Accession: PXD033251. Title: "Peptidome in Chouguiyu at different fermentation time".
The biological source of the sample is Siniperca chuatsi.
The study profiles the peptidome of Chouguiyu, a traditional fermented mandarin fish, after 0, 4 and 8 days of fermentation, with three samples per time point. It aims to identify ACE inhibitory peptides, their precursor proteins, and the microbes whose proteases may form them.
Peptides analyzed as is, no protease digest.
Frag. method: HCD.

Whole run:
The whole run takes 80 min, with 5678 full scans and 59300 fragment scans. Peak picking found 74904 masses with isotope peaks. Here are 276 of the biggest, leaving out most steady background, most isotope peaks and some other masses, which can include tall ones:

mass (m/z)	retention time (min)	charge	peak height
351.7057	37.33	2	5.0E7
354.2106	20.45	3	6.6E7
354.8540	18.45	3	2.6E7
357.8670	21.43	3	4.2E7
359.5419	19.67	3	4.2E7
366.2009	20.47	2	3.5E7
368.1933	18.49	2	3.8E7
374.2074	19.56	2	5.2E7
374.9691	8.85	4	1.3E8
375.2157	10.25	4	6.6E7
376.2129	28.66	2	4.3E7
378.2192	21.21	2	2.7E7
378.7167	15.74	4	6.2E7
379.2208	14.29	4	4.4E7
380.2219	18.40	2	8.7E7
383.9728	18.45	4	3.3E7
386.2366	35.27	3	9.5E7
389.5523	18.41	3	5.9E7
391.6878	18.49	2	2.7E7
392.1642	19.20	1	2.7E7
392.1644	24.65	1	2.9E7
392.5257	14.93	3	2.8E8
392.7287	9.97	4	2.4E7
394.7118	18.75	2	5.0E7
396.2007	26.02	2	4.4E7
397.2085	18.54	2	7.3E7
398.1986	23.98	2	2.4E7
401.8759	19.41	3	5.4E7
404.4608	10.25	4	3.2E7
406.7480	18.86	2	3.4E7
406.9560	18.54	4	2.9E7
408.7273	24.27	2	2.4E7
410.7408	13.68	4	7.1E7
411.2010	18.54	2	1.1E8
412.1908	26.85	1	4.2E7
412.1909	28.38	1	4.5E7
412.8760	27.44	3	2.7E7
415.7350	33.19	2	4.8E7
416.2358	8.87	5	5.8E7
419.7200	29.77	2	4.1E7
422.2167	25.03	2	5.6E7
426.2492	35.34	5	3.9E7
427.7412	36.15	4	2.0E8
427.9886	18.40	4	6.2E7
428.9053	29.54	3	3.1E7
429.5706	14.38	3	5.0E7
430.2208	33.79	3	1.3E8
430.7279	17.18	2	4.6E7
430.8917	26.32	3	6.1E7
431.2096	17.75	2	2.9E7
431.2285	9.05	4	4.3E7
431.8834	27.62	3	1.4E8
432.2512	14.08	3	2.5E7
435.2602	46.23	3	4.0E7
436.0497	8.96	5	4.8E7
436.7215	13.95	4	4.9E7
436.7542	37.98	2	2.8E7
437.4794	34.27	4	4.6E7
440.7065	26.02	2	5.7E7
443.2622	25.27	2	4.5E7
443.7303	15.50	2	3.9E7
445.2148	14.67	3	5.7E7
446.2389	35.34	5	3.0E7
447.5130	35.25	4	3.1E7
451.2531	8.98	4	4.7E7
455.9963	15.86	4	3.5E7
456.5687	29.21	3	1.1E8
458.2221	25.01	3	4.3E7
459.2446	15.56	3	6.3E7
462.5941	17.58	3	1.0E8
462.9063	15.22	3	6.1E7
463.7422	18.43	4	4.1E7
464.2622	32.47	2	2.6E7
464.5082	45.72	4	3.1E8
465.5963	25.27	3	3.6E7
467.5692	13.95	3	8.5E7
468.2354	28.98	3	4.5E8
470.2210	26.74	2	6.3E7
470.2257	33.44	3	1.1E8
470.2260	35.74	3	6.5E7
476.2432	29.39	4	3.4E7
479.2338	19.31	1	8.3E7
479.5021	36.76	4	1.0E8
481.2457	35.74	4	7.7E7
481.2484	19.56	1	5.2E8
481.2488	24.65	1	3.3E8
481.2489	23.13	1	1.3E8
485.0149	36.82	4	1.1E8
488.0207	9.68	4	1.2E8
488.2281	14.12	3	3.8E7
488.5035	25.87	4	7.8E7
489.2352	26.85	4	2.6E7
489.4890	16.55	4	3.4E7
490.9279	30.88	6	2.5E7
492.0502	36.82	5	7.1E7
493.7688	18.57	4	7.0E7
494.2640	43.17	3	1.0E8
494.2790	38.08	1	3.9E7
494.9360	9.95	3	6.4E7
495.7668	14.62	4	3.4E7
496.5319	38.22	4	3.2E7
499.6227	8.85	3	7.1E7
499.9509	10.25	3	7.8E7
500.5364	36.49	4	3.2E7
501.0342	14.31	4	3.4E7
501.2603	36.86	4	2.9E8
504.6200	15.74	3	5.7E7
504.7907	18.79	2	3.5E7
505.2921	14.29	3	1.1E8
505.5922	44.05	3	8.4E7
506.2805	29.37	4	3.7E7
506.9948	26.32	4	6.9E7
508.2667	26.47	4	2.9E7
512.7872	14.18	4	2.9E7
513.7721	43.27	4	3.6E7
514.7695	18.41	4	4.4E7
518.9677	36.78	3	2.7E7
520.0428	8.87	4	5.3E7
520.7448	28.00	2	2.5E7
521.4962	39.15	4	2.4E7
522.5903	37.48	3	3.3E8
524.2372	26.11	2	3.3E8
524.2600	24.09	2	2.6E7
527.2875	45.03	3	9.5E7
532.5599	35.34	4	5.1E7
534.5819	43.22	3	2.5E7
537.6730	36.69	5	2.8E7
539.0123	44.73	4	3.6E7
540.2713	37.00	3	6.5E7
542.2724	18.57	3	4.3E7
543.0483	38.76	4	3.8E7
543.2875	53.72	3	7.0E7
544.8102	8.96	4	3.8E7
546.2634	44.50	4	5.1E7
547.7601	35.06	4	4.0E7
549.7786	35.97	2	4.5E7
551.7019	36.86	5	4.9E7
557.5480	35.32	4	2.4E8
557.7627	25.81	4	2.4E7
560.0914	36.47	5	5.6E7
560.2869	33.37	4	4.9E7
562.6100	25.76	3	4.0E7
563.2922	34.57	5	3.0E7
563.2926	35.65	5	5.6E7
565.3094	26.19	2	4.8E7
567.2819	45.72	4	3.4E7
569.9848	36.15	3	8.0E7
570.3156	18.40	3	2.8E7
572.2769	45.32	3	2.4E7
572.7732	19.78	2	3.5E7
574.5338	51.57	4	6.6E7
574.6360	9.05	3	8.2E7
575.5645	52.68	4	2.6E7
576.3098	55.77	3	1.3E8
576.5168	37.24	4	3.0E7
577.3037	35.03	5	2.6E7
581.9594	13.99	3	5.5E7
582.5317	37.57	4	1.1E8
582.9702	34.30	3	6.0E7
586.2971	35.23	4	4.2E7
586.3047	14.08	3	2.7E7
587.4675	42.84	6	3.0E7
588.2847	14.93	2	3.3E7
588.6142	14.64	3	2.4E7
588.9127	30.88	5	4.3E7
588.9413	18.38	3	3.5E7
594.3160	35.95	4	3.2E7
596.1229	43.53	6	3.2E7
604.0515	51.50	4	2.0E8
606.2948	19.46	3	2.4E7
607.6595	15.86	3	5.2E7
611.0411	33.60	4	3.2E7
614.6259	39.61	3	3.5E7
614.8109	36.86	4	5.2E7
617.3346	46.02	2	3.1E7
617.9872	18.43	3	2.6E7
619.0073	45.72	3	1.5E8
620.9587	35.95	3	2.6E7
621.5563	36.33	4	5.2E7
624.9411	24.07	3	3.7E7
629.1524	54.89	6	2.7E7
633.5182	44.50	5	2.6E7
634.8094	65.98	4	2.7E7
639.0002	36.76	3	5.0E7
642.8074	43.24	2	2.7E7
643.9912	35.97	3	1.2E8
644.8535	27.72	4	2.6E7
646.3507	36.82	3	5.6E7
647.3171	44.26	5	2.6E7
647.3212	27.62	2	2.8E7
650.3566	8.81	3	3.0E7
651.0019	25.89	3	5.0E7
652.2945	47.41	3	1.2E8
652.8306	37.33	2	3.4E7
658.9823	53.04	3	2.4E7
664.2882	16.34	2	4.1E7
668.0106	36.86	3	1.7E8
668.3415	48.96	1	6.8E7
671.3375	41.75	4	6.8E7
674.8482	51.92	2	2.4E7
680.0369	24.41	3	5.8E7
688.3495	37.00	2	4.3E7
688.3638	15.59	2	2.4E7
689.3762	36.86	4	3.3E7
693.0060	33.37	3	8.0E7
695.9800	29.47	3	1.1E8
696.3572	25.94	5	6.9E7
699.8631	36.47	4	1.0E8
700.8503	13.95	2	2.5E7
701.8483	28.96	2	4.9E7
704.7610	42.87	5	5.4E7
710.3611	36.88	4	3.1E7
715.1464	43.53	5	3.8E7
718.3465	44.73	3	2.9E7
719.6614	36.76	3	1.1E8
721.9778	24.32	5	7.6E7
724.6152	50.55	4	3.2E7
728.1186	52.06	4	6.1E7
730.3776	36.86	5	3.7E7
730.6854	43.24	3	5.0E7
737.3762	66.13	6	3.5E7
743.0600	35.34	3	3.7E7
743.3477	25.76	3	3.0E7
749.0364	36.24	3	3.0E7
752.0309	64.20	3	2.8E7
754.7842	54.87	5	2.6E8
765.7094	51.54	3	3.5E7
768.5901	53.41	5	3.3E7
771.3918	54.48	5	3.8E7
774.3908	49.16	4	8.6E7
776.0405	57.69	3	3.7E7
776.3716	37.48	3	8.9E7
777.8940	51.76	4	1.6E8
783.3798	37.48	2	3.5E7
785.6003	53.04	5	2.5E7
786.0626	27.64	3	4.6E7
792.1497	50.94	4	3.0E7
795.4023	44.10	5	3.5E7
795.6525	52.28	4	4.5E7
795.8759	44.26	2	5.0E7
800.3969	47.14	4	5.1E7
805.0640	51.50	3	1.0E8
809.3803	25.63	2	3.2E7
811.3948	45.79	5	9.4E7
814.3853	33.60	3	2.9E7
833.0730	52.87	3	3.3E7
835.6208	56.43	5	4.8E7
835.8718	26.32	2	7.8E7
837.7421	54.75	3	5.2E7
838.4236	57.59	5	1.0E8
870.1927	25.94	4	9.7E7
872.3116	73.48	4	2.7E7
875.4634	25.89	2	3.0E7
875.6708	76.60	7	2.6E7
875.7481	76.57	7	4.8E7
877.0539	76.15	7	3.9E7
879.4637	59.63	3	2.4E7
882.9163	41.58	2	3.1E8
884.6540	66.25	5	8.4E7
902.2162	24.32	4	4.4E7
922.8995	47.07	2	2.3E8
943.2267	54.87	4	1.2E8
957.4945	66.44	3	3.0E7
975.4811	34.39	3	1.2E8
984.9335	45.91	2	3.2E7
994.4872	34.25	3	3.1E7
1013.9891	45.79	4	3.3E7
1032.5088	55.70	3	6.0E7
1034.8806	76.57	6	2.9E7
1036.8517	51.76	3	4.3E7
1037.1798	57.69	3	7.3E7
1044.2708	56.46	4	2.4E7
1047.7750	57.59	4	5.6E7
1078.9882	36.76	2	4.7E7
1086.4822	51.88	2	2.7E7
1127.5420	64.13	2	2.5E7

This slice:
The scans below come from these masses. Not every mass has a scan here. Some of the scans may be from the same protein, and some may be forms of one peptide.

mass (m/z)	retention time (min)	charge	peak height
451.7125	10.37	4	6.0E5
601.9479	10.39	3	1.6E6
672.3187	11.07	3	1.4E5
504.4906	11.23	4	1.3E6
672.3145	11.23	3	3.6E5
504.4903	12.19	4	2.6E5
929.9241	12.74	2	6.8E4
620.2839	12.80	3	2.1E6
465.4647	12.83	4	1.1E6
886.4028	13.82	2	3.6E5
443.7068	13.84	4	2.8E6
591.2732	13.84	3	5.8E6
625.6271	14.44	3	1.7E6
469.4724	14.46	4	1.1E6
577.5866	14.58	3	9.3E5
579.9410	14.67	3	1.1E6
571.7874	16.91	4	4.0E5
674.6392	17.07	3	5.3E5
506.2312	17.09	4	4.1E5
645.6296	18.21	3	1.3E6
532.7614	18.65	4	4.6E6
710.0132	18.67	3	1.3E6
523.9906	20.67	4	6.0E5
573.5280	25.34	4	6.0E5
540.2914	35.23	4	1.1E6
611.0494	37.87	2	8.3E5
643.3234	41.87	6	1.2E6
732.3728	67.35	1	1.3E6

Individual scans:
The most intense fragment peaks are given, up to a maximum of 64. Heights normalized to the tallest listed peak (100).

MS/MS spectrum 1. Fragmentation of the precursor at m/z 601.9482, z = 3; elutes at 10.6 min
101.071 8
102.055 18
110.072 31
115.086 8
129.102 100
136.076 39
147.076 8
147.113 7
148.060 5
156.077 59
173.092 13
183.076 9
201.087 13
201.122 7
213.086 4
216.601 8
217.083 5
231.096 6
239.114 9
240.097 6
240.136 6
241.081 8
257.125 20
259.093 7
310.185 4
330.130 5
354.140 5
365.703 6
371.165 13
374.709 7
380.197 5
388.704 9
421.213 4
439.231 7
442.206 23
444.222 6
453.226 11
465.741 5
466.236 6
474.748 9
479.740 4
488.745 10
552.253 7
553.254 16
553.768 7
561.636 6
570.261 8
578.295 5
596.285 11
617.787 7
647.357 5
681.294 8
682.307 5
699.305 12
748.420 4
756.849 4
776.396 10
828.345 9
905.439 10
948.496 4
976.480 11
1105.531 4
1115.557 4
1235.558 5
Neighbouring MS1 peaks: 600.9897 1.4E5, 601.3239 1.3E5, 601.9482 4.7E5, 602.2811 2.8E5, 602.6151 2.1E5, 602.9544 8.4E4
Ions assigned:
y1 +H 156.077
y2 +T 257.125
y3 +N 371.165
y4 +A 442.206
y5 +Q 570.261
y6 +E 699.305
y7 +E 828.345
y13²⁺ 756.849
b5 647.357
b6 +E 776.396
b6²⁺ 388.704
b7 +E 905.439
b7²⁺ 453.226
b8 +A 976.480
b8²⁺ 488.745
b9 +E 1105.531
b10²⁺ +E 617.787
y2-H2O 239.114
y3-NH3 354.140
y5-H2O 552.253
y6-H2O 681.294
b6-NH3²⁺ 380.197
b7-H2O²⁺ 444.222
b8-H2O²⁺ 479.740
internal AE-CO 173.092
internal AE-H2O 183.076
internal AE 201.087
internal EE-CO 231.096
internal EE-H2O 241.081
internal EE 259.093
internal AEE 330.130
imm. Q 101.071
imm. E 102.055
imm. H 110.072
imm. Y 136.076
Best match: YKRQAEEAEEQANTH, almost certain, 98%

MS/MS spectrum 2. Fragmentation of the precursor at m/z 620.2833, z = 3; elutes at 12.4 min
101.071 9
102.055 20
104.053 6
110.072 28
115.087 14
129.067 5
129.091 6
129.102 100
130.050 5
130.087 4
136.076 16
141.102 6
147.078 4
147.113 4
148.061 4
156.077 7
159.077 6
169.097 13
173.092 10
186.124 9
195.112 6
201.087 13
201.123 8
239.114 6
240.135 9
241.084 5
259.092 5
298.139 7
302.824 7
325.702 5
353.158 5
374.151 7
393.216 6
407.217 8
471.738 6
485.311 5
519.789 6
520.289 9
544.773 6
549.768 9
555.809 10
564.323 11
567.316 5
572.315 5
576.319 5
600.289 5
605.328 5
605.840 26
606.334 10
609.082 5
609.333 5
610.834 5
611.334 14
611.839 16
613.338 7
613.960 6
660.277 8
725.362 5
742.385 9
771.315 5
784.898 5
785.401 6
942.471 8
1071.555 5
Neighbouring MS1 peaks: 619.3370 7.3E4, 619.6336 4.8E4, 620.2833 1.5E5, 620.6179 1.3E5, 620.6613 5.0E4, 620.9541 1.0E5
Ions assigned:
y3 +HMS 374.151
y6 +ANT 660.277
b5 613.338
b6 +E 742.385
b7²⁺ +A 407.217
b8 +E 942.471
b8²⁺ 471.738
b10²⁺ +EQ 600.289
y7-NH3 771.315
b6-NH3 725.362
imm. Q 101.071
imm. E 102.055
imm. M 104.053
imm. H 110.072
Best match: KRQAEEAEEQANTHMS, highly likely, 90%

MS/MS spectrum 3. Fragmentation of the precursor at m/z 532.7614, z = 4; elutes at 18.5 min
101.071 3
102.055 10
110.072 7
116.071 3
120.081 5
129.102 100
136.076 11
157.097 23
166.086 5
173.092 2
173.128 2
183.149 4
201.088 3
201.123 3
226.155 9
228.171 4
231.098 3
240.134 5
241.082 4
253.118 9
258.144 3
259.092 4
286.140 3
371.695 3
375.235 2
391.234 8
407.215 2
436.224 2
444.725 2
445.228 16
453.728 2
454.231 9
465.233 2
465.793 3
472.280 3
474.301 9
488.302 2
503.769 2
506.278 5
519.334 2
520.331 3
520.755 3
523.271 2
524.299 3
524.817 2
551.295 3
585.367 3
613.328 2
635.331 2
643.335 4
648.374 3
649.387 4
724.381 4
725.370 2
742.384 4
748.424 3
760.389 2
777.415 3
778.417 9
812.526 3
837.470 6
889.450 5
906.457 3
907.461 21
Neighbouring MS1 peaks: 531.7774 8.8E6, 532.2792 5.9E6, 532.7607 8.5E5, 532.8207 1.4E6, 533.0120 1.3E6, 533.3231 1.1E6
Compared with scan 2, this peptide measures about 269.19 Da heavier. The peaks in common include that scan's b6 and b7²⁺. Shifted by that mass: that scan's y3 to 643.335 (y5 here).
Ions assigned:
y3 +SRL 375.235
y4 +M 506.278
y5 +H 643.335
y8²⁺ +ANT 465.233
b6 742.384
b6²⁺ 371.695
b7²⁺ +A 407.215
y9-NH3²⁺ 520.755
b6-H2O 724.381
imm. Q 101.071
imm. E 102.055
imm. H 110.072
Best match: KRQAEEAEEQANTHMSRL, highly likely, 90%

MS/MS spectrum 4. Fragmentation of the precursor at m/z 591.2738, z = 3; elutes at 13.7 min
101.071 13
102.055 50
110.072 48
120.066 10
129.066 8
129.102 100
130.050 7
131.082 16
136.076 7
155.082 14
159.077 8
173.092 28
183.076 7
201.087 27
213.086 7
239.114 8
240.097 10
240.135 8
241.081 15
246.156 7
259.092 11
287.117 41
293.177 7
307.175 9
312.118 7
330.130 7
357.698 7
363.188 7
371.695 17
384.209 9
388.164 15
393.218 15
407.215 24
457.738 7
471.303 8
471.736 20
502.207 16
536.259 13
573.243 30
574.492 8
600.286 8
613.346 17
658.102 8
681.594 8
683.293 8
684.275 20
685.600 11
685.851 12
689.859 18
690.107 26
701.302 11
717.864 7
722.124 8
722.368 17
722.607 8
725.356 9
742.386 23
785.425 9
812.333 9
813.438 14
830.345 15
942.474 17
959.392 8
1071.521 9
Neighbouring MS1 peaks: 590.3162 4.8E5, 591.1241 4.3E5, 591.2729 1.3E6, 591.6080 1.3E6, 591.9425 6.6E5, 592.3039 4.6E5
Compared with scan 2, this peptide measures about 87.03 Da lighter. Shared peaks include that scan's b5, b6, b7²⁺, b8, b8²⁺ and b10²⁺. Shifted by that mass: that scan's y3 to 287.117 (y2 here), y6 to 573.243 (y5 here).
Ions assigned:
y2 +HM 287.117
y3 +T 388.164
y4 +N 502.207
y5 +A 573.243
y6 +Q 701.302
y7 +E 830.345
y8 +E 959.392
b5 613.346
b5²⁺ 307.175
b6 +E 742.386
b6²⁺ 371.695
b7²⁺ +A 407.215
b8 +E 942.474
b8²⁺ 471.736
b9 +E 1071.521
b9²⁺ 536.259
b10²⁺ +Q 600.286
y6-H2O 683.293
y6-NH3 684.275
y7-H2O 812.333
b6-NH3 725.356
b6-NH3²⁺ 363.188
internal AE-CO 173.092
internal AE-H2O 183.076
internal AE 201.087
internal TH 239.114
internal EE-H2O 241.081
internal EE 259.092
internal AEE-H2O 312.118
internal AEE 330.130
imm. Q 101.071
imm. E 102.055
imm. H 110.072
Best match: KRQAEEAEEQANTHM, almost certain, 99%

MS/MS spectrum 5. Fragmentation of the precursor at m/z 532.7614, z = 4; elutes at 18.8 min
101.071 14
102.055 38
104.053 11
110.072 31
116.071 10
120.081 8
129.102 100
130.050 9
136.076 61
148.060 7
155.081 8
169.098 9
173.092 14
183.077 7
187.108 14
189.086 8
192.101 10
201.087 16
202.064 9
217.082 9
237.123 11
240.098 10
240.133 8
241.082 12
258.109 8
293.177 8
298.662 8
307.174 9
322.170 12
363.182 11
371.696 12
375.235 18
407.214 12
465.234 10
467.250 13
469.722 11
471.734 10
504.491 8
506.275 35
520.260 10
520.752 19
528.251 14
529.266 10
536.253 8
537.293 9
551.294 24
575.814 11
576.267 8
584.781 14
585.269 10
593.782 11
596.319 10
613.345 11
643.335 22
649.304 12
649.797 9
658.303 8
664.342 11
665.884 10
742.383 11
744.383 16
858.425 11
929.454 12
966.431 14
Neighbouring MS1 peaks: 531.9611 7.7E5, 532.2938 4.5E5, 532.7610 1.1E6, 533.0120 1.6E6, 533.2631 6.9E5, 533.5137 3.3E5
The same precursor as scan 3 and at about the same time. Shared peaks include that scan's b6, b6²⁺, b7²⁺, y3, y4, y5 and y8²⁺.
Ions assigned:
y3 +SRL 375.235
y4 +M 506.275
y5 +H 643.335
y5²⁺ 322.170
y6 +T 744.383
y7 +N 858.425
y8 +A 929.454
y8²⁺ 465.234
y9²⁺ +Q 529.266
y10²⁺ +E 593.782
y11²⁺ +E 658.303
b5 613.345
b5²⁺ 307.174
b6 +E 742.383
b6²⁺ 371.696
b7²⁺ +A 407.214
b8²⁺ +E 471.734
b9²⁺ +E 536.253
b15³⁺ 585.269
y9-H2O²⁺ 520.260
y9-NH3²⁺ 520.752
y10-H2O²⁺ 584.781
y11-H2O²⁺ 649.304
y11-NH3²⁺ 649.797
b5-NH3 596.319
b5-NH3²⁺ 298.662
b6-NH3²⁺ 363.182
precursor-H2O⁴⁺ 528.251
internal AE-CO 173.092
internal AE-H2O 183.077
internal AE 201.087
internal EQ-H2O 240.098
internal EQ 258.109
imm. Q 101.071
imm. E 102.055
imm. M 104.053
imm. H 110.072
Best match: KRQAEEAEEQANTHMSRL, almost certain, 99%

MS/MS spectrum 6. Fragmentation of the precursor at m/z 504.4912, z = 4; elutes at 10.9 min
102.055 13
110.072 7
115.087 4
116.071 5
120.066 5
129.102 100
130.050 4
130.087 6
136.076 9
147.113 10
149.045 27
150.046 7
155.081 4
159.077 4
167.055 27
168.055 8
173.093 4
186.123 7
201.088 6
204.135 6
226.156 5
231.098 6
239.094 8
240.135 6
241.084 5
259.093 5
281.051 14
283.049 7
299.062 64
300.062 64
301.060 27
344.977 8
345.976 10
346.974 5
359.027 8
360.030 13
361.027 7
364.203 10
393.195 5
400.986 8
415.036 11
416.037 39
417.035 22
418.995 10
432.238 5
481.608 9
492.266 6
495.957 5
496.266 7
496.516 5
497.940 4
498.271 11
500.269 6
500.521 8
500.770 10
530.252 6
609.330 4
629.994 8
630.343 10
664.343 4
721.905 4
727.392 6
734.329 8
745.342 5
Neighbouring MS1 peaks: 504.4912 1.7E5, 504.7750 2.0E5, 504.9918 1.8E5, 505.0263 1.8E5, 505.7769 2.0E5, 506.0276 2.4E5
Compared with scan 5, the neutral mass is about 113.08 Da lighter. Moved by the same mass: that scan's y4 to 393.195 (y3 here), y5 to 530.252 (y4 here), y7 to 745.342 (y6 here).
Ions assigned:
y3 +MSR 393.195
y4 +H 530.252
y6 +NT 745.342
imm. E 102.055
imm. H 110.072
Best match: KRQAEEAEEQANTHMSR, about even, 60%; other, about even, 40%

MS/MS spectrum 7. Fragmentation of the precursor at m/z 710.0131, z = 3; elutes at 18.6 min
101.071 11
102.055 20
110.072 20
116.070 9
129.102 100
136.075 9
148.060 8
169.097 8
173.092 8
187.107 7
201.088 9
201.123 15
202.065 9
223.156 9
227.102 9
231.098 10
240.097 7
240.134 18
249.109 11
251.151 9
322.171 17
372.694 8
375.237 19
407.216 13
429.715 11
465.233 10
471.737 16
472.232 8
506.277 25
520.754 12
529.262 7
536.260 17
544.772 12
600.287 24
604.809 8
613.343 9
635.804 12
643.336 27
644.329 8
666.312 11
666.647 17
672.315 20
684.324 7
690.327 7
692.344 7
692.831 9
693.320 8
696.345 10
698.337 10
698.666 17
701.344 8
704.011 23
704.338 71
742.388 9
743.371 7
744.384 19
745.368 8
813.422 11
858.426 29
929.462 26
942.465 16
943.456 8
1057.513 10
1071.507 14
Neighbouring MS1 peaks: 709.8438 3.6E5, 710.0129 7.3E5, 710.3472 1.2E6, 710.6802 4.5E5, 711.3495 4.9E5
Same neutral mass as scan 3, in a different charge state and at about the same time. The peaks in common include scan 3's b6, b7²⁺, y3, y4, y5 and y8²⁺.
Ions assigned:
y3 +SRL 375.237
y4 +M 506.277
y5 +H 643.336
y5²⁺ 322.171
y6 +T 744.384
y6²⁺ 372.694
y7 +N 858.426
y7²⁺ 429.715
y8 +A 929.462
y8²⁺ 465.233
y9 +Q 1057.513
y9²⁺ 529.262
b5 613.343
b6 +E 742.388
b7 +A 813.422
b7²⁺ 407.216
b8 +E 942.465
b8²⁺ 471.737
b9 +E 1071.507
b9²⁺ 536.260
b10²⁺ +Q 600.287
b11²⁺ +A 635.804
b12²⁺ +N 692.831
y9-NH3²⁺ 520.754
precursor-H2O³⁺ 704.011
precursor-NH3³⁺ 704.338
internal AE-CO 173.092
internal AE 201.088
imm. Q 101.071
imm. E 102.055
imm. H 110.072
Best match: KRQAEEAEEQANTHMSRL, almost certain, 99%

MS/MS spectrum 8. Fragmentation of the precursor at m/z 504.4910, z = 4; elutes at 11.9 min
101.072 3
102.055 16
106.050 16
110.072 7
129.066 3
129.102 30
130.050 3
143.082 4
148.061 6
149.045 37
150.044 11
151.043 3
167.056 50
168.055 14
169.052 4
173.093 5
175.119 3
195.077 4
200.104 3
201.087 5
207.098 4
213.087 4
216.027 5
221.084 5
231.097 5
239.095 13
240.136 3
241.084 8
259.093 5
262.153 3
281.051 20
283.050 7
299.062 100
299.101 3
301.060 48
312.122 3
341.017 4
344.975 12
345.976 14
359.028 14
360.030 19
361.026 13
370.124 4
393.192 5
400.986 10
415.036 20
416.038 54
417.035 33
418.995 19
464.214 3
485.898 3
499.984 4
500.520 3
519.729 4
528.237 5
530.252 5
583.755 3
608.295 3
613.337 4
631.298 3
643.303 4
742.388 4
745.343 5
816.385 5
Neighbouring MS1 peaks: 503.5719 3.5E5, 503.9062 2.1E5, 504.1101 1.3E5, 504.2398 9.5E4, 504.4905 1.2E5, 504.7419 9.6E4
Compared with scan 3, the neutral mass is about 113.08 Da lighter. The peaks in common include that scan's b6. Moved by the same mass: scan 3's y3 to 262.153 (y2 here), y4 to 393.192 (y3 here), y5 to 530.252 (y4 here).
Ions assigned:
y1 +R 175.119
y2 +S 262.153
y3 +M 393.192
y4 +H 530.252
y5 +T 631.298
y6 +N 745.343
y7 +A 816.385
b5 613.337
b6 +E 742.388
y8-NH3²⁺ 464.214
y9-H2O²⁺ 528.237
precursor-H2O⁴⁺ 499.984
imm. Q 101.072
imm. E 102.055
imm. H 110.072
Best match: KRQAEEAEEQANTHMSR, highly likely, 90%

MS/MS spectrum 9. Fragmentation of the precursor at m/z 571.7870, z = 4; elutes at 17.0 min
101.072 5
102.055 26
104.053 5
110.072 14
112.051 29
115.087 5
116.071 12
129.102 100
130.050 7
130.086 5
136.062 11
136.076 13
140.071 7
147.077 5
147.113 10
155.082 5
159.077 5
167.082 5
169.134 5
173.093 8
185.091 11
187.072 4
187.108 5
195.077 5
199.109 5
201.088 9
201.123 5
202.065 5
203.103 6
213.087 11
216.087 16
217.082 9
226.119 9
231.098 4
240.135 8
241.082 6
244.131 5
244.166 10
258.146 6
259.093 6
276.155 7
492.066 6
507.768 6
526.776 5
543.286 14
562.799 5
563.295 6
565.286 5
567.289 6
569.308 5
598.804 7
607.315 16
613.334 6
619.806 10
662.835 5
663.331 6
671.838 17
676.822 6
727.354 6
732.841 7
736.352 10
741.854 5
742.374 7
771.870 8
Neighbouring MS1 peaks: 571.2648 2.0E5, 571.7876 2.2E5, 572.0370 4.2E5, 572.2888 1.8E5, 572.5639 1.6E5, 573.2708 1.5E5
Relative to scan 7, the neutral mass is about 156.10 Da heavier. Shared peaks include that scan's b5 and b6. Shifted by that mass, divided by the ion's charge: that scan's y7²⁺ to 507.768 (y8²⁺ here), y8²⁺ to 543.286 (y9²⁺ here), y9²⁺ to 607.315 (y10²⁺ here).
Ions assigned:
y8²⁺ 507.768
y9²⁺ +A 543.286
y10²⁺ +Q 607.315
y11²⁺ +E 671.838
y12²⁺ +E 736.352
y13²⁺ +A 771.870
b5 613.334
b6 +E 742.374
y10-NH3²⁺ 598.804
y11-H2O²⁺ 662.835
y11-NH3²⁺ 663.331
y12-H2O²⁺ 727.354
precursor-H2O⁴⁺ 567.289
imm. Q 101.072
imm. E 102.055
imm. M 104.053
imm. H 110.072
Best match: KRQAEEAEEQANTHMSRLR, highly likely, 90%

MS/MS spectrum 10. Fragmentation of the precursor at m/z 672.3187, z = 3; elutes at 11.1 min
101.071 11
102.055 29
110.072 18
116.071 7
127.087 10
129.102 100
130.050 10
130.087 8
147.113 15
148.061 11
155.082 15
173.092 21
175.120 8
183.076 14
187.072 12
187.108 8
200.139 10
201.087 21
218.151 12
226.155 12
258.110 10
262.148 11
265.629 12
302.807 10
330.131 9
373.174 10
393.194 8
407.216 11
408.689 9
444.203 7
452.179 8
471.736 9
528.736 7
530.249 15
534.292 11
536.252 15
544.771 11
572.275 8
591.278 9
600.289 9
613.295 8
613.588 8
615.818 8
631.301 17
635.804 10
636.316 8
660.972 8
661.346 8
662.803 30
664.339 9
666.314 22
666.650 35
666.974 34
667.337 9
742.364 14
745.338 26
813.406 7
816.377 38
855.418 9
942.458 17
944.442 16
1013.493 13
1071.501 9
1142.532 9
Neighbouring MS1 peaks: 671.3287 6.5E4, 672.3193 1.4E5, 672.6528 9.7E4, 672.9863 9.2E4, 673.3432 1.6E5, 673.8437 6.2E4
The same neutral mass as scan 8, in a different charge state. Recurring here: that scan's y1, y2, y3, y4, y5, y6 and y7.
Ions assigned:
y1 +R 175.120
y2 +S 262.148
y3 +M 393.194
y4 +H 530.249
y4²⁺ 265.629
y5 +T 631.301
y6 +N 745.338
y6²⁺ 373.174
y7 +A 816.377
y7²⁺ 408.689
y8 +Q 944.442
b7 813.406
b7²⁺ 407.216
b8 +E 942.458
b8²⁺ 471.736
b9 +E 1071.501
b9²⁺ 536.252
b10²⁺ +Q 600.289
b11²⁺ +A 635.804
y5-H2O 613.295
y9-NH3²⁺ 528.736
b10-H2O²⁺ 591.278
precursor-H2O³⁺ 666.314
precursor-NH3³⁺ 666.650
internal AEE 330.131
imm. Q 101.071
imm. E 102.055
imm. H 110.072
Best match: KRQAEEAEEQANTHMSR, almost certain, 99%

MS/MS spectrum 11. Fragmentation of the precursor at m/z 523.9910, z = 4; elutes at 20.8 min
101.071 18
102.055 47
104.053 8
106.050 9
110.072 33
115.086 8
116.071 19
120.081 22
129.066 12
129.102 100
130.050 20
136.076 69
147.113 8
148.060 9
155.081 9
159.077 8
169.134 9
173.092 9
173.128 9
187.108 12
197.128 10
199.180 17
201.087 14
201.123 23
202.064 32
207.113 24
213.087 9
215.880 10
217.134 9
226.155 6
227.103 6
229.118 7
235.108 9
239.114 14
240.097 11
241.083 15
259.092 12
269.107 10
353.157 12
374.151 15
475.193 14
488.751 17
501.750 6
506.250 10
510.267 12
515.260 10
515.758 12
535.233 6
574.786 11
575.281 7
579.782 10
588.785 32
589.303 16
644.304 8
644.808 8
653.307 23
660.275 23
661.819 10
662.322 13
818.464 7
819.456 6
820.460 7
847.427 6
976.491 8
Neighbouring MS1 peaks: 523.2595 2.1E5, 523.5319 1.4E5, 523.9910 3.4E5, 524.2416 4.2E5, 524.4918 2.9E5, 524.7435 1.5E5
Against scan 2, the neutral mass is about 234.11 Da heavier. Shared peaks include that scan's y3 and y6. Shifted by that mass, divided by the ion's charge: scan 2's b5 to 847.427 (b7 here), b6 to 976.491 (b8 here), b8²⁺ to 588.785 (b10²⁺ here).
Ions assigned:
y1 +S 106.050
y3 +HM 374.151
y4 +T 475.193
y6 +AN 660.275
b2 +AY 235.108
b7 847.427
b8 +E 976.491
b8²⁺ 488.751
b10²⁺ +AE 588.785
b11²⁺ +E 653.307
b9-H2O²⁺ 515.260
b9-NH3²⁺ 515.758
b10-H2O²⁺ 579.782
b11-H2O²⁺ 644.304
a2 207.113
internal NTH 353.157
imm. Q 101.071
imm. E 102.055
imm. M 104.053
imm. H 110.072
imm. Y 136.076
b11-H2O²⁺ isotope 644.808
Best match: AYKRQAEEAEEQANTHMS, almost certain, 99%

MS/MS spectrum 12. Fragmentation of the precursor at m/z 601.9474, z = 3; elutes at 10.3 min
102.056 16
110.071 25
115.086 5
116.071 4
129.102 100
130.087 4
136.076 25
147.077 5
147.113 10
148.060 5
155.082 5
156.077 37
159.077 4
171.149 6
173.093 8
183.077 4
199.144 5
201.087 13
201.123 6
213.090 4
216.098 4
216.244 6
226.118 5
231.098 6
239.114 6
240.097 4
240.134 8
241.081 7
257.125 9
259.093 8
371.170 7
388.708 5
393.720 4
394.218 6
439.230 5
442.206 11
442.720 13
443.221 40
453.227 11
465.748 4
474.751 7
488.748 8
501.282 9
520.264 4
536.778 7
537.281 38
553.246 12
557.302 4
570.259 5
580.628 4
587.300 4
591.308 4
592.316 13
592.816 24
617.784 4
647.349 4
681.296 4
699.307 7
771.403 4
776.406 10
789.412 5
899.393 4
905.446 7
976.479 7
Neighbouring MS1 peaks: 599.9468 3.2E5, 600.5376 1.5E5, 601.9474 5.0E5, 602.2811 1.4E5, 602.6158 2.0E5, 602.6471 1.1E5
The same precursor as scan 1 and at about the same time. The peaks in common include scan 1's b8²⁺, b10²⁺, y1, y2, y3, y4, y5 and y6.
Ions assigned:
y1 +H 156.077
y2 +T 257.125
y3 +N 371.170
y4 +A 442.206
y5 +Q 570.259
y6 +E 699.307
y8 +AE 899.393
b6 776.406
b6²⁺ 388.708
b7 +E 905.446
b7²⁺ 453.227
b8 +A 976.479
b8²⁺ 488.748
b10²⁺ +EE 617.784
y2-H2O 239.114
y4-NH3²⁺ 213.090
y5-NH3 553.246
y6-H2O 681.296
imm. E 102.056
imm. H 110.071
imm. Y 136.076
Best match: YKRQAEEAEEQANTH, almost certain, 99%

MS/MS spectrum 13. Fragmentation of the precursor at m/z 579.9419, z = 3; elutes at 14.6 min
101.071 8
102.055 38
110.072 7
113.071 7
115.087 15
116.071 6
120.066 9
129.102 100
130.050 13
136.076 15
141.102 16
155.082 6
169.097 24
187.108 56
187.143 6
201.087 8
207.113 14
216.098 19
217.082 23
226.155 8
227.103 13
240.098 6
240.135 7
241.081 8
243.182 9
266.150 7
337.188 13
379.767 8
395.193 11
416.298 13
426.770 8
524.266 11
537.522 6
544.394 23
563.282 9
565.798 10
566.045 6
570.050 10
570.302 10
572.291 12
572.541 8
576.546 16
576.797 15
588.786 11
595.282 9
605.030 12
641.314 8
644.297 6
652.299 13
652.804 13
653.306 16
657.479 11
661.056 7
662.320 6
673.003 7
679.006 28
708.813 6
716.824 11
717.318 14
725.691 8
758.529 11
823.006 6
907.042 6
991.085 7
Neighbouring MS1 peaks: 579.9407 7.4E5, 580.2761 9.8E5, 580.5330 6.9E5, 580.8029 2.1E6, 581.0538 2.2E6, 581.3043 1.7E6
Against scan 11, this peptide measures about 355.13 Da lighter. The peaks in common include that scan's b10²⁺ and b11²⁺. Shifted by that mass: scan 11's y4 to 120.066 (y1 here).
Ions assigned:
y1 +T 120.066
b9²⁺ 524.266
b10²⁺ +E 588.786
b11²⁺ +E 653.306
y1-H2O 102.055
y2-H2O 216.098
y2-NH3 217.082
b11-H2O²⁺ 644.297
b12-NH3²⁺ 708.813
a2 207.113
imm. Q 101.071
imm. Y 136.076
Best match: AYKRQAEEAEEQANT, highly likely, 90%

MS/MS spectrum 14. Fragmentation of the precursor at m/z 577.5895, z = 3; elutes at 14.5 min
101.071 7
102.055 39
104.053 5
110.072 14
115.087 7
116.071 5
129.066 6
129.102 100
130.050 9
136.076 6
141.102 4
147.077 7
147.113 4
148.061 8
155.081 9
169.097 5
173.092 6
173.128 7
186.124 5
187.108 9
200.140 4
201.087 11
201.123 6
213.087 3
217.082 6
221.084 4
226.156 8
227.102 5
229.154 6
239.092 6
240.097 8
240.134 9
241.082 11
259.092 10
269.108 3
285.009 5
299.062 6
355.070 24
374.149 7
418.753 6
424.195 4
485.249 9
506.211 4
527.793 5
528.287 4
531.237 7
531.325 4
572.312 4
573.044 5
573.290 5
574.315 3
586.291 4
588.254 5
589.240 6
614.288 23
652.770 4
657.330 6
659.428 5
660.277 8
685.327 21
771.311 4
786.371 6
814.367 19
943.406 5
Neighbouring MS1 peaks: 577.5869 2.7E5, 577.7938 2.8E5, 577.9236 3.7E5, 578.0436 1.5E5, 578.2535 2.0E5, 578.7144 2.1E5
Against scan 2, the neutral mass is about 128.08 Da lighter. Shared peaks include scan 2's y3 and y6. Shifted by that mass: that scan's b5 to 485.249 (b4 here), b6 to 614.288 (b5 here).
Ions assigned:
y3 +HMS 374.149
y5 +NT 589.240
y6 +A 660.277
b4 485.249
b5 +E 614.288
b6 +A 685.327
b7 +E 814.367
b8 +E 943.406
y7-NH3 771.311
a5 586.291
a6 657.330
a7 786.371
internal ANTH 424.195
imm. Q 101.071
imm. E 102.055
imm. M 104.053
imm. H 110.072
Best match: RQAEEAEEQANTHMS, highly likely, 90%

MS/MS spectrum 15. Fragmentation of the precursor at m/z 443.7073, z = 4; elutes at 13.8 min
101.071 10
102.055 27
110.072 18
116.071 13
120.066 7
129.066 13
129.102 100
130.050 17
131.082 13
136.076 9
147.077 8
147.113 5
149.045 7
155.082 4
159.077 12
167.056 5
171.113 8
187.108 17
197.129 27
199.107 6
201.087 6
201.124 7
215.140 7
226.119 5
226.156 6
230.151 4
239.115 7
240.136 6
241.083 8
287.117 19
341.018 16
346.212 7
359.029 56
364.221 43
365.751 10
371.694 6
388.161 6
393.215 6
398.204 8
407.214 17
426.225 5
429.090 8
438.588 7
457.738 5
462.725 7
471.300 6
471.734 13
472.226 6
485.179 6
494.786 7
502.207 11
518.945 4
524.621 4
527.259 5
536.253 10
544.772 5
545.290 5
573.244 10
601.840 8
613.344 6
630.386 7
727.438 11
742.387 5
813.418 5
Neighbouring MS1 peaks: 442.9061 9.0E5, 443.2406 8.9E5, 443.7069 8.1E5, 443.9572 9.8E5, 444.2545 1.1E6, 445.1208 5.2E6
The same neutral mass as scan 4, at another charge and at about the same time. Shared peaks include scan 4's b6²⁺, b7²⁺, b8²⁺, b9²⁺, y2, y3, y4 and y5.
Ions assigned:
y2 +HM 287.117
y3 +T 388.161
y4 +N 502.207
y5 +A 573.244
b5 613.344
b6 +E 742.387
b6²⁺ 371.694
b7 +A 813.418
b7²⁺ 407.214
b8²⁺ +E 471.734
b9²⁺ +E 536.253
y4-NH3 485.179
b7-H2O²⁺ 398.204
b8-H2O²⁺ 462.725
imm. Q 101.071
imm. E 102.055
imm. H 110.072
Best match: KRQAEEAEEQANTHM, almost certain, 99%

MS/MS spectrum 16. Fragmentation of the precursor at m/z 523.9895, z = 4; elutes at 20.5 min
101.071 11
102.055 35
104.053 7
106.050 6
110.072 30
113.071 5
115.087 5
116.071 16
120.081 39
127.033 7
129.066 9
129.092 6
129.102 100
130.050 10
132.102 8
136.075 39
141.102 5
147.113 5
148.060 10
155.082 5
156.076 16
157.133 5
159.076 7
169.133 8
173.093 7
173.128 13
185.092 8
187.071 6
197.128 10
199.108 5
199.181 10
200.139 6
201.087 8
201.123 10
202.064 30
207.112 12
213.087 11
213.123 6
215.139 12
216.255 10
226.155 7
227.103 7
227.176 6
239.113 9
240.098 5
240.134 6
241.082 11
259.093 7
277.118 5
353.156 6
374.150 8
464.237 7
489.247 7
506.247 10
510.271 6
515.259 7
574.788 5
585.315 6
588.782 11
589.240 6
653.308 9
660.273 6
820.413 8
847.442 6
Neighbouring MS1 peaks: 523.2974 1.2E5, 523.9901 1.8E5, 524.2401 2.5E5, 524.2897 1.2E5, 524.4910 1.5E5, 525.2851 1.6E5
Same precursor as scan 11 and at about the same time. The peaks in common include that scan's b7, b10²⁺, b11²⁺, y1, y3 and y6.
Ions assigned:
y1 +S 106.050
y3 +HM 374.150
y5 +NT 589.240
y6 +A 660.273
b6³⁺ 240.134
b7 +E 847.442
b10²⁺ +EAE 588.782
b11²⁺ +E 653.308
b9-H2O²⁺ 515.259
a2 207.112
internal NTH 353.156
imm. Q 101.071
imm. E 102.055
imm. M 104.053
imm. H 110.072
imm. Y 136.075
Best match: AYKRQAEEAEEQANTHMS, highly likely, 90%

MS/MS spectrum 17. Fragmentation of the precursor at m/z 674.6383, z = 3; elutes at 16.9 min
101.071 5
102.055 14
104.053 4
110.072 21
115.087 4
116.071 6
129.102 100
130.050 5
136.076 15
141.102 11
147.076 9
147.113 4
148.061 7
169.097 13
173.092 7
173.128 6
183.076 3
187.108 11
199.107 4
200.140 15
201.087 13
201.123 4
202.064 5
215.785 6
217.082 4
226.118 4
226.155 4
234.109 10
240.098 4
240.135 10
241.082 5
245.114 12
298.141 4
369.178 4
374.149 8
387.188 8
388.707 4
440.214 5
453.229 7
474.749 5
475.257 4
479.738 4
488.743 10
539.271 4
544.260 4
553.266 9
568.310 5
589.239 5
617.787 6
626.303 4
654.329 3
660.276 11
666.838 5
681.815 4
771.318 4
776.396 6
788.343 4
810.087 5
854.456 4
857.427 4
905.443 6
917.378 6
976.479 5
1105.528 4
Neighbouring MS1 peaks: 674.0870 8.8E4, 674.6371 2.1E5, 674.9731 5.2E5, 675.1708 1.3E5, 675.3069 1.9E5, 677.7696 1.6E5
Relative to scan 16, the neutral mass is about 71.04 Da lighter. The peaks in common include scan 16's y3, y5 and y6. Moved by the same mass, divided by the ion's charge: that scan's b7 to 776.396 (b6 here), b10²⁺ to 553.266 (b9²⁺ here), b11²⁺ to 617.787 (b10²⁺ here).
Ions assigned:
y3 +HMS 374.149
y5 +NT 589.239
y6 +A 660.276
y7 +Q 788.343
y8 +E 917.378
b6 776.396
b6²⁺ 388.707
b7 +E 905.443
b7²⁺ 453.229
b8 +A 976.479
b8²⁺ 488.743
b9 +E 1105.528
b9²⁺ 553.266
b10²⁺ +E 617.787
b11²⁺ +Q 681.815
y7-NH3 771.318
b8-H2O²⁺ 479.738
b9-H2O²⁺ 544.260
imm. Q 101.071
imm. E 102.055
imm. M 104.053
imm. H 110.072
imm. Y 136.076
Best match: YKRQAEEAEEQANTHMS, almost certain, 99%

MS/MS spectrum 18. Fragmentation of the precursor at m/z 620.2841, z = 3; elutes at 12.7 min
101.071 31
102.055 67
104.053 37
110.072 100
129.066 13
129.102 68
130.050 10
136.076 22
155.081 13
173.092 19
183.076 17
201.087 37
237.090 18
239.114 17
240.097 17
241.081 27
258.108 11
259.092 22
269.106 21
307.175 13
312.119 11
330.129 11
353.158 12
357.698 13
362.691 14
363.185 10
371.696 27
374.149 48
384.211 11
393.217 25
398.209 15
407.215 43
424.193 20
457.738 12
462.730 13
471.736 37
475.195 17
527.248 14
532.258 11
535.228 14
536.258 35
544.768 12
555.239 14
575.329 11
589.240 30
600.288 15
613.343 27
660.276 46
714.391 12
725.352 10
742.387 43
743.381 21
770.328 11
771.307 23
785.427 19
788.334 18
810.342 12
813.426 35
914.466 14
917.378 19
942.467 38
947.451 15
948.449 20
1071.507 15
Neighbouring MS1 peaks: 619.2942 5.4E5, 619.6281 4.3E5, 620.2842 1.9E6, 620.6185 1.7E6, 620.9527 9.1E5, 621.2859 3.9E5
The same precursor as scan 2 and at about the same time. Recurring here: that scan's b5, b6, b7²⁺, b8, b8²⁺, b10²⁺, y3 and y6.
Ions assigned:
y2 +MS 237.090
y3 +H 374.149
y4 +T 475.195
y5 +N 589.240
y6 +A 660.276
y7 +Q 788.334
y8 +E 917.378
b5 613.343
b5²⁺ 307.175
b6 +E 742.387
b6²⁺ 371.696
b7 +A 813.426
b7²⁺ 407.215
b8 +E 942.467
b8²⁺ 471.736
b9 +E 1071.507
b9²⁺ 536.258
b10²⁺ +Q 600.288
y7-H2O 770.328
y7-NH3 771.307
b6-NH3 725.352
b6-H2O²⁺ 362.691
b6-NH3²⁺ 363.185
b7-H2O²⁺ 398.209
b8-H2O²⁺ 462.730
b9-H2O²⁺ 527.248
a6 714.391
a7 785.427
a8 914.466
internal AE-CO 173.092
internal AE-H2O 183.076
internal AE 201.087
internal TH 239.114
internal EQ-H2O 240.097
internal EE-H2O 241.081
internal EQ 258.108
internal EE 259.092
internal HM 269.106
internal AEE-H2O 312.119
internal AEE 330.129
internal NTH 353.158
internal ANTH 424.193
imm. Q 101.071
imm. E 102.055
imm. M 104.053
imm. H 110.072
Best match: KRQAEEAEEQANTHMS, almost certain, 99%

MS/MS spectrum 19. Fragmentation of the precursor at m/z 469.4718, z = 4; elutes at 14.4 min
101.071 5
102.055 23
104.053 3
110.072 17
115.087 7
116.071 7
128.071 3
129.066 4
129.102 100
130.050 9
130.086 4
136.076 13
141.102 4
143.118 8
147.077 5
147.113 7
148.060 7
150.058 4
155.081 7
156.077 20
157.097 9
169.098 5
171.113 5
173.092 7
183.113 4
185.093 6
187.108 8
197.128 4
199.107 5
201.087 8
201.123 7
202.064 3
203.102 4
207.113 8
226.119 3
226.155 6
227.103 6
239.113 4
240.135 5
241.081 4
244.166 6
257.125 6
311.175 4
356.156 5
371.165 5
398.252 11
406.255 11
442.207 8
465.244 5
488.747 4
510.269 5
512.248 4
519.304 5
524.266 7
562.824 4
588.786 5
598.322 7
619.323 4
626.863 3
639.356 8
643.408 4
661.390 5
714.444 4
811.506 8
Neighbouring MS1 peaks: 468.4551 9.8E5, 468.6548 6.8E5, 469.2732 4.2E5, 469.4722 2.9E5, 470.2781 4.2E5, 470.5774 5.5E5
Relative to scan 1, the neutral mass is about 71.04 Da heavier. The peaks in common include scan 1's y1, y2, y3 and y4. Shifted by that mass, divided by the ion's charge: scan 1's b7²⁺ to 488.747 (b8²⁺ here), b8²⁺ to 524.266 (b9²⁺ here).
Ions assigned:
y1 +H 156.077
y2 +T 257.125
y2²⁺ 129.066
y3 +N 371.165
y4 +A 442.207
b4 519.304
b6³⁺ +QA 240.135
b8²⁺ +EE 488.747
b9²⁺ +A 524.266
b10²⁺ +E 588.786
y2-H2O 239.113
a2 207.113
imm. Q 101.071
imm. E 102.055
imm. H 110.072
imm. Y 136.076
Best match: AYKRQAEEAEEQANTH, almost certain, 99%

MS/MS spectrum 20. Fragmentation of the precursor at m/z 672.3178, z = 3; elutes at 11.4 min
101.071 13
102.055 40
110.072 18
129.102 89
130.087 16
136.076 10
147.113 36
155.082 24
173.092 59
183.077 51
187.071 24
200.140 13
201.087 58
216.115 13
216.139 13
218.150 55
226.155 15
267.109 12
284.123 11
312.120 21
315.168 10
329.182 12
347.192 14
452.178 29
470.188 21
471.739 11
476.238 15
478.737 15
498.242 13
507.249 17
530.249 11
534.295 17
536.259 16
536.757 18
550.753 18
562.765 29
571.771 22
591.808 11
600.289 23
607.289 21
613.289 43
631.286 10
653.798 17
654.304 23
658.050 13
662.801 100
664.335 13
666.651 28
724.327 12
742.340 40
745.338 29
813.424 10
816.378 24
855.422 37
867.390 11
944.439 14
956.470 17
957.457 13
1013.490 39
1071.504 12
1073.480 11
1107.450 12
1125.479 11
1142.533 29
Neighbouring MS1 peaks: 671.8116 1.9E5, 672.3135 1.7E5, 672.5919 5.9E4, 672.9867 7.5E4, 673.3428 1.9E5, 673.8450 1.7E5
The same precursor as scan 10 and at about the same time. The peaks in common include that scan's b9, b9²⁺, b10²⁺, y4, y5, y6, y7 and y8.
Ions assigned:
y4 530.249
y5 +T 631.286
y6 +N 745.338
y7 +A 816.378
y8 +Q 944.439
y9 +E 1073.480
b7 813.424
b8²⁺ +E 471.739
b9 +E 1071.504
b9²⁺ 536.259
b10²⁺ +Q 600.289
y5-H2O 613.289
precursor-NH3³⁺ 666.651
imm. Q 101.071
imm. E 102.055
imm. H 110.072
b9²⁺ isotope 536.757
Best match: KRQAEEAEEQANTHMSR, highly likely, 90%

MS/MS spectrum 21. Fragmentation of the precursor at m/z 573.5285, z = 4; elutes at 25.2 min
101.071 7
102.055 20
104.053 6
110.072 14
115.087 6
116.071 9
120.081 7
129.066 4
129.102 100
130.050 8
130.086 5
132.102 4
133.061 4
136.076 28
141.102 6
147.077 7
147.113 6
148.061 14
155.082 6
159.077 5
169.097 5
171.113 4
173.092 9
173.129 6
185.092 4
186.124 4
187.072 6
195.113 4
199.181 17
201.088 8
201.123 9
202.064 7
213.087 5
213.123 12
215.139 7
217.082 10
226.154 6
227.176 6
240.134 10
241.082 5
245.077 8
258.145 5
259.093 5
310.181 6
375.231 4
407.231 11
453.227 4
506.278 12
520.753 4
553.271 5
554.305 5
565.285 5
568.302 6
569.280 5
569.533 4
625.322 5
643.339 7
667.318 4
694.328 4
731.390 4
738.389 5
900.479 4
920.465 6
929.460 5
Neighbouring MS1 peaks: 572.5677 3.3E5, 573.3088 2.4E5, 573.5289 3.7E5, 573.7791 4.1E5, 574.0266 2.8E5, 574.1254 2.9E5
Relative to scan 7, this peptide measures about 163.07 Da heavier. The peaks in common include scan 7's y3, y4, y5 and y8. Shifted by that mass, divided by the ion's charge: that scan's b8²⁺ to 553.271 (b9²⁺ here).
Ions assigned:
y1 +L 132.102
y3 +SR 375.231
y4 +M 506.278
y5 +H 643.339
y8 +ANT 929.460
y17³⁺ 667.318
b7²⁺ 453.227
b9²⁺ +AE 553.271
y5-H2O 625.322
y9-NH3²⁺ 520.753
precursor-NH3⁴⁺ 569.280
imm. Q 101.071
imm. E 102.055
imm. M 104.053
imm. H 110.072
imm. Y 136.076
precursor-NH3⁴⁺ isotope 569.533
Best match: YKRQAEEAEEQANTHMSRL, highly likely, 90%

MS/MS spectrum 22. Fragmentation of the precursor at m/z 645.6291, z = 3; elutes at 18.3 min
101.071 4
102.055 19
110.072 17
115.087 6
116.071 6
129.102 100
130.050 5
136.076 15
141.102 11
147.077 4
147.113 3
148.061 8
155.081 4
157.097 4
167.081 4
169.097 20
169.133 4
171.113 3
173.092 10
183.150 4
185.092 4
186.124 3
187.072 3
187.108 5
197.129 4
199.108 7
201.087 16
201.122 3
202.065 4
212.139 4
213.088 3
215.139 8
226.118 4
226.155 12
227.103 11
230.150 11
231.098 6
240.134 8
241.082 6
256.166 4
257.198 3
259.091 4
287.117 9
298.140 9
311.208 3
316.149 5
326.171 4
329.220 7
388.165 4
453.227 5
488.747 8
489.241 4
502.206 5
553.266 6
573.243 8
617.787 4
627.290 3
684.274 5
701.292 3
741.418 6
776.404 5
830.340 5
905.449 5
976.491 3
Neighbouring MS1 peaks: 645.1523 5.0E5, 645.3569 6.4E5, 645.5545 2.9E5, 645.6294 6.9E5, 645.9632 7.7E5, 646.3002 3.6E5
Against scan 17, this peptide measures about 87.03 Da lighter. Recurring here: that scan's b6, b7, b7²⁺, b8, b8²⁺, b9²⁺ and b10²⁺. Shifted by that mass: that scan's y3 to 287.117 (y2 here), y5 to 502.206 (y4 here), y6 to 573.243 (y5 here), y8 to 830.340 (y7 here).
Ions assigned:
y2 +HM 287.117
y3 +T 388.165
y4 +N 502.206
y5 +A 573.243
y7 +EQ 830.340
b6 776.404
b7 +E 905.449
b7²⁺ 453.227
b8 +A 976.491
b8²⁺ 488.747
b9²⁺ +E 553.266
b10²⁺ +E 617.787
y6-NH3 684.274
imm. Q 101.071
imm. E 102.055
imm. H 110.072
imm. Y 136.076
Best match: YKRQAEEAEEQANTHM, almost certain, 98%

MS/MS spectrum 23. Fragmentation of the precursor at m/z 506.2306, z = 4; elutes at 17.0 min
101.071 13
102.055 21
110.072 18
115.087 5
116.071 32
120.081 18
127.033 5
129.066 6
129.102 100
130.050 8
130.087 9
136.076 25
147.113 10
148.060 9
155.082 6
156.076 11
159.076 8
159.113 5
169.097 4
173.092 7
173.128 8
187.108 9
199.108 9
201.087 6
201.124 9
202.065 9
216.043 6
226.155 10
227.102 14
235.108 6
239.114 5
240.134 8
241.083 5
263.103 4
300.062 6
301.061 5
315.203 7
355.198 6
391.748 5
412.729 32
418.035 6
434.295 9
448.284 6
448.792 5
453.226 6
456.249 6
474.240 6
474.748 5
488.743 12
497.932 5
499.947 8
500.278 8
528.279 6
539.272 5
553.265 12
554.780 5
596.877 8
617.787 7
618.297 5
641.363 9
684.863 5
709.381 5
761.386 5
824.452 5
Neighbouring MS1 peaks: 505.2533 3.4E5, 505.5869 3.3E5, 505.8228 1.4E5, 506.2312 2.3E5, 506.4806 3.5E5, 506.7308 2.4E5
Same neutral mass as scan 17, at another charge and at about the same time. Recurring here: that scan's b7²⁺, b8²⁺, b9²⁺ and b10²⁺.
Ions assigned:
b7²⁺ 453.226
b8²⁺ +A 488.743
b9²⁺ +E 553.265
b10²⁺ +E 617.787
imm. Q 101.071
imm. E 102.055
imm. H 110.072
imm. Y 136.076
Best match: YKRQAEEAEEQANTHMS, highly likely, 90%

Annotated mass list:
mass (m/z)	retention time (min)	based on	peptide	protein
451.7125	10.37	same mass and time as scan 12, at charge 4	YKRQAEEAEEQANTH	Fast skeletal muscle myosin heavy chain isoform 3 (G0YU50)
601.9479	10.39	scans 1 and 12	YKRQAEEAEEQANTH	Fast skeletal muscle myosin heavy chain isoform 3 (G0YU50)
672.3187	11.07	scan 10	KRQAEEAEEQANTHMSR	Fast skeletal muscle myosin heavy chain isoform 3 (G0YU50)
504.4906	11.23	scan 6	KRQAEEAEEQANTHMSR (uncertain)	Fast skeletal muscle myosin heavy chain isoform 3 (G0YU50), if the peptide is right
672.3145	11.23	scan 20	KRQAEEAEEQANTHMSR	Fast skeletal muscle myosin heavy chain isoform 3 (G0YU50)
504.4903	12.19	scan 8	KRQAEEAEEQANTHMSR	Fast skeletal muscle myosin heavy chain isoform 3 (G0YU50)
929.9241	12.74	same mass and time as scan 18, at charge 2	KRQAEEAEEQANTHMS	Fast skeletal muscle myosin heavy chain isoform 3 (G0YU50)
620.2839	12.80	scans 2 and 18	KRQAEEAEEQANTHMS	Fast skeletal muscle myosin heavy chain isoform 3 (G0YU50)
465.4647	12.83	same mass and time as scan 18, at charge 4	KRQAEEAEEQANTHMS	Fast skeletal muscle myosin heavy chain isoform 3 (G0YU50)
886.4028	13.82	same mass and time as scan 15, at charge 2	KRQAEEAEEQANTHM	Fast skeletal muscle myosin heavy chain isoform 3 (G0YU50)
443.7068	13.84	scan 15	KRQAEEAEEQANTHM	Fast skeletal muscle myosin heavy chain isoform 3 (G0YU50)
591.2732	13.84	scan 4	KRQAEEAEEQANTHM	Fast skeletal muscle myosin heavy chain isoform 3 (G0YU50)
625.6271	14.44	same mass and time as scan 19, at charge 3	AYKRQAEEAEEQANTH	Fast skeletal muscle myosin heavy chain isoform 3 (G0YU50)
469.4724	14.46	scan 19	AYKRQAEEAEEQANTH	Fast skeletal muscle myosin heavy chain isoform 3 (G0YU50)
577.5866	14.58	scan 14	RQAEEAEEQANTHMS	Fast skeletal muscle myosin heavy chain isoform 3 (G0YU50)
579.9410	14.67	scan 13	AYKRQAEEAEEQANT	Fast skeletal muscle myosin heavy chain isoform 3 (G0YU50)
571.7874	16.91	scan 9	KRQAEEAEEQANTHMSRLR	Fast skeletal muscle myosin heavy chain isoform 3 (G0YU50)
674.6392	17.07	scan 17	YKRQAEEAEEQANTHMS	Fast skeletal muscle myosin heavy chain isoform 3 (G0YU50)
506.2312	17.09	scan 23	YKRQAEEAEEQANTHMS	Fast skeletal muscle myosin heavy chain isoform 3 (G0YU50)
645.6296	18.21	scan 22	YKRQAEEAEEQANTHM	Fast skeletal muscle myosin heavy chain isoform 3 (G0YU50)
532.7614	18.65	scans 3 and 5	KRQAEEAEEQANTHMSRL	Fast skeletal muscle myosin heavy chain isoform 3 (G0YU50)
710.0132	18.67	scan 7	KRQAEEAEEQANTHMSRL	Fast skeletal muscle myosin heavy chain isoform 3 (G0YU50)
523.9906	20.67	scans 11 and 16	AYKRQAEEAEEQANTHMS	Fast skeletal muscle myosin heavy chain isoform 3 (G0YU50)
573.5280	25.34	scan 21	YKRQAEEAEEQANTHMSRL	Fast skeletal muscle myosin heavy chain isoform 3 (G0YU50)
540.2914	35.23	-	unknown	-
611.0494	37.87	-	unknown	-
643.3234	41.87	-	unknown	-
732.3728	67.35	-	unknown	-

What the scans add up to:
- Scans 1, 2, 3, 4, 5, 7, 8, 9, 10, 11, 12, 13, 14, 15, 16, 17, 18, 19, 20, 21, 22 and 23: 13 peptides of Fast skeletal muscle myosin heavy chain isoform 3 (G0YU50, Siniperca chuatsi). These scans cover residues 1880-1900 of its 1937 residues. Scan 6 may belong here too.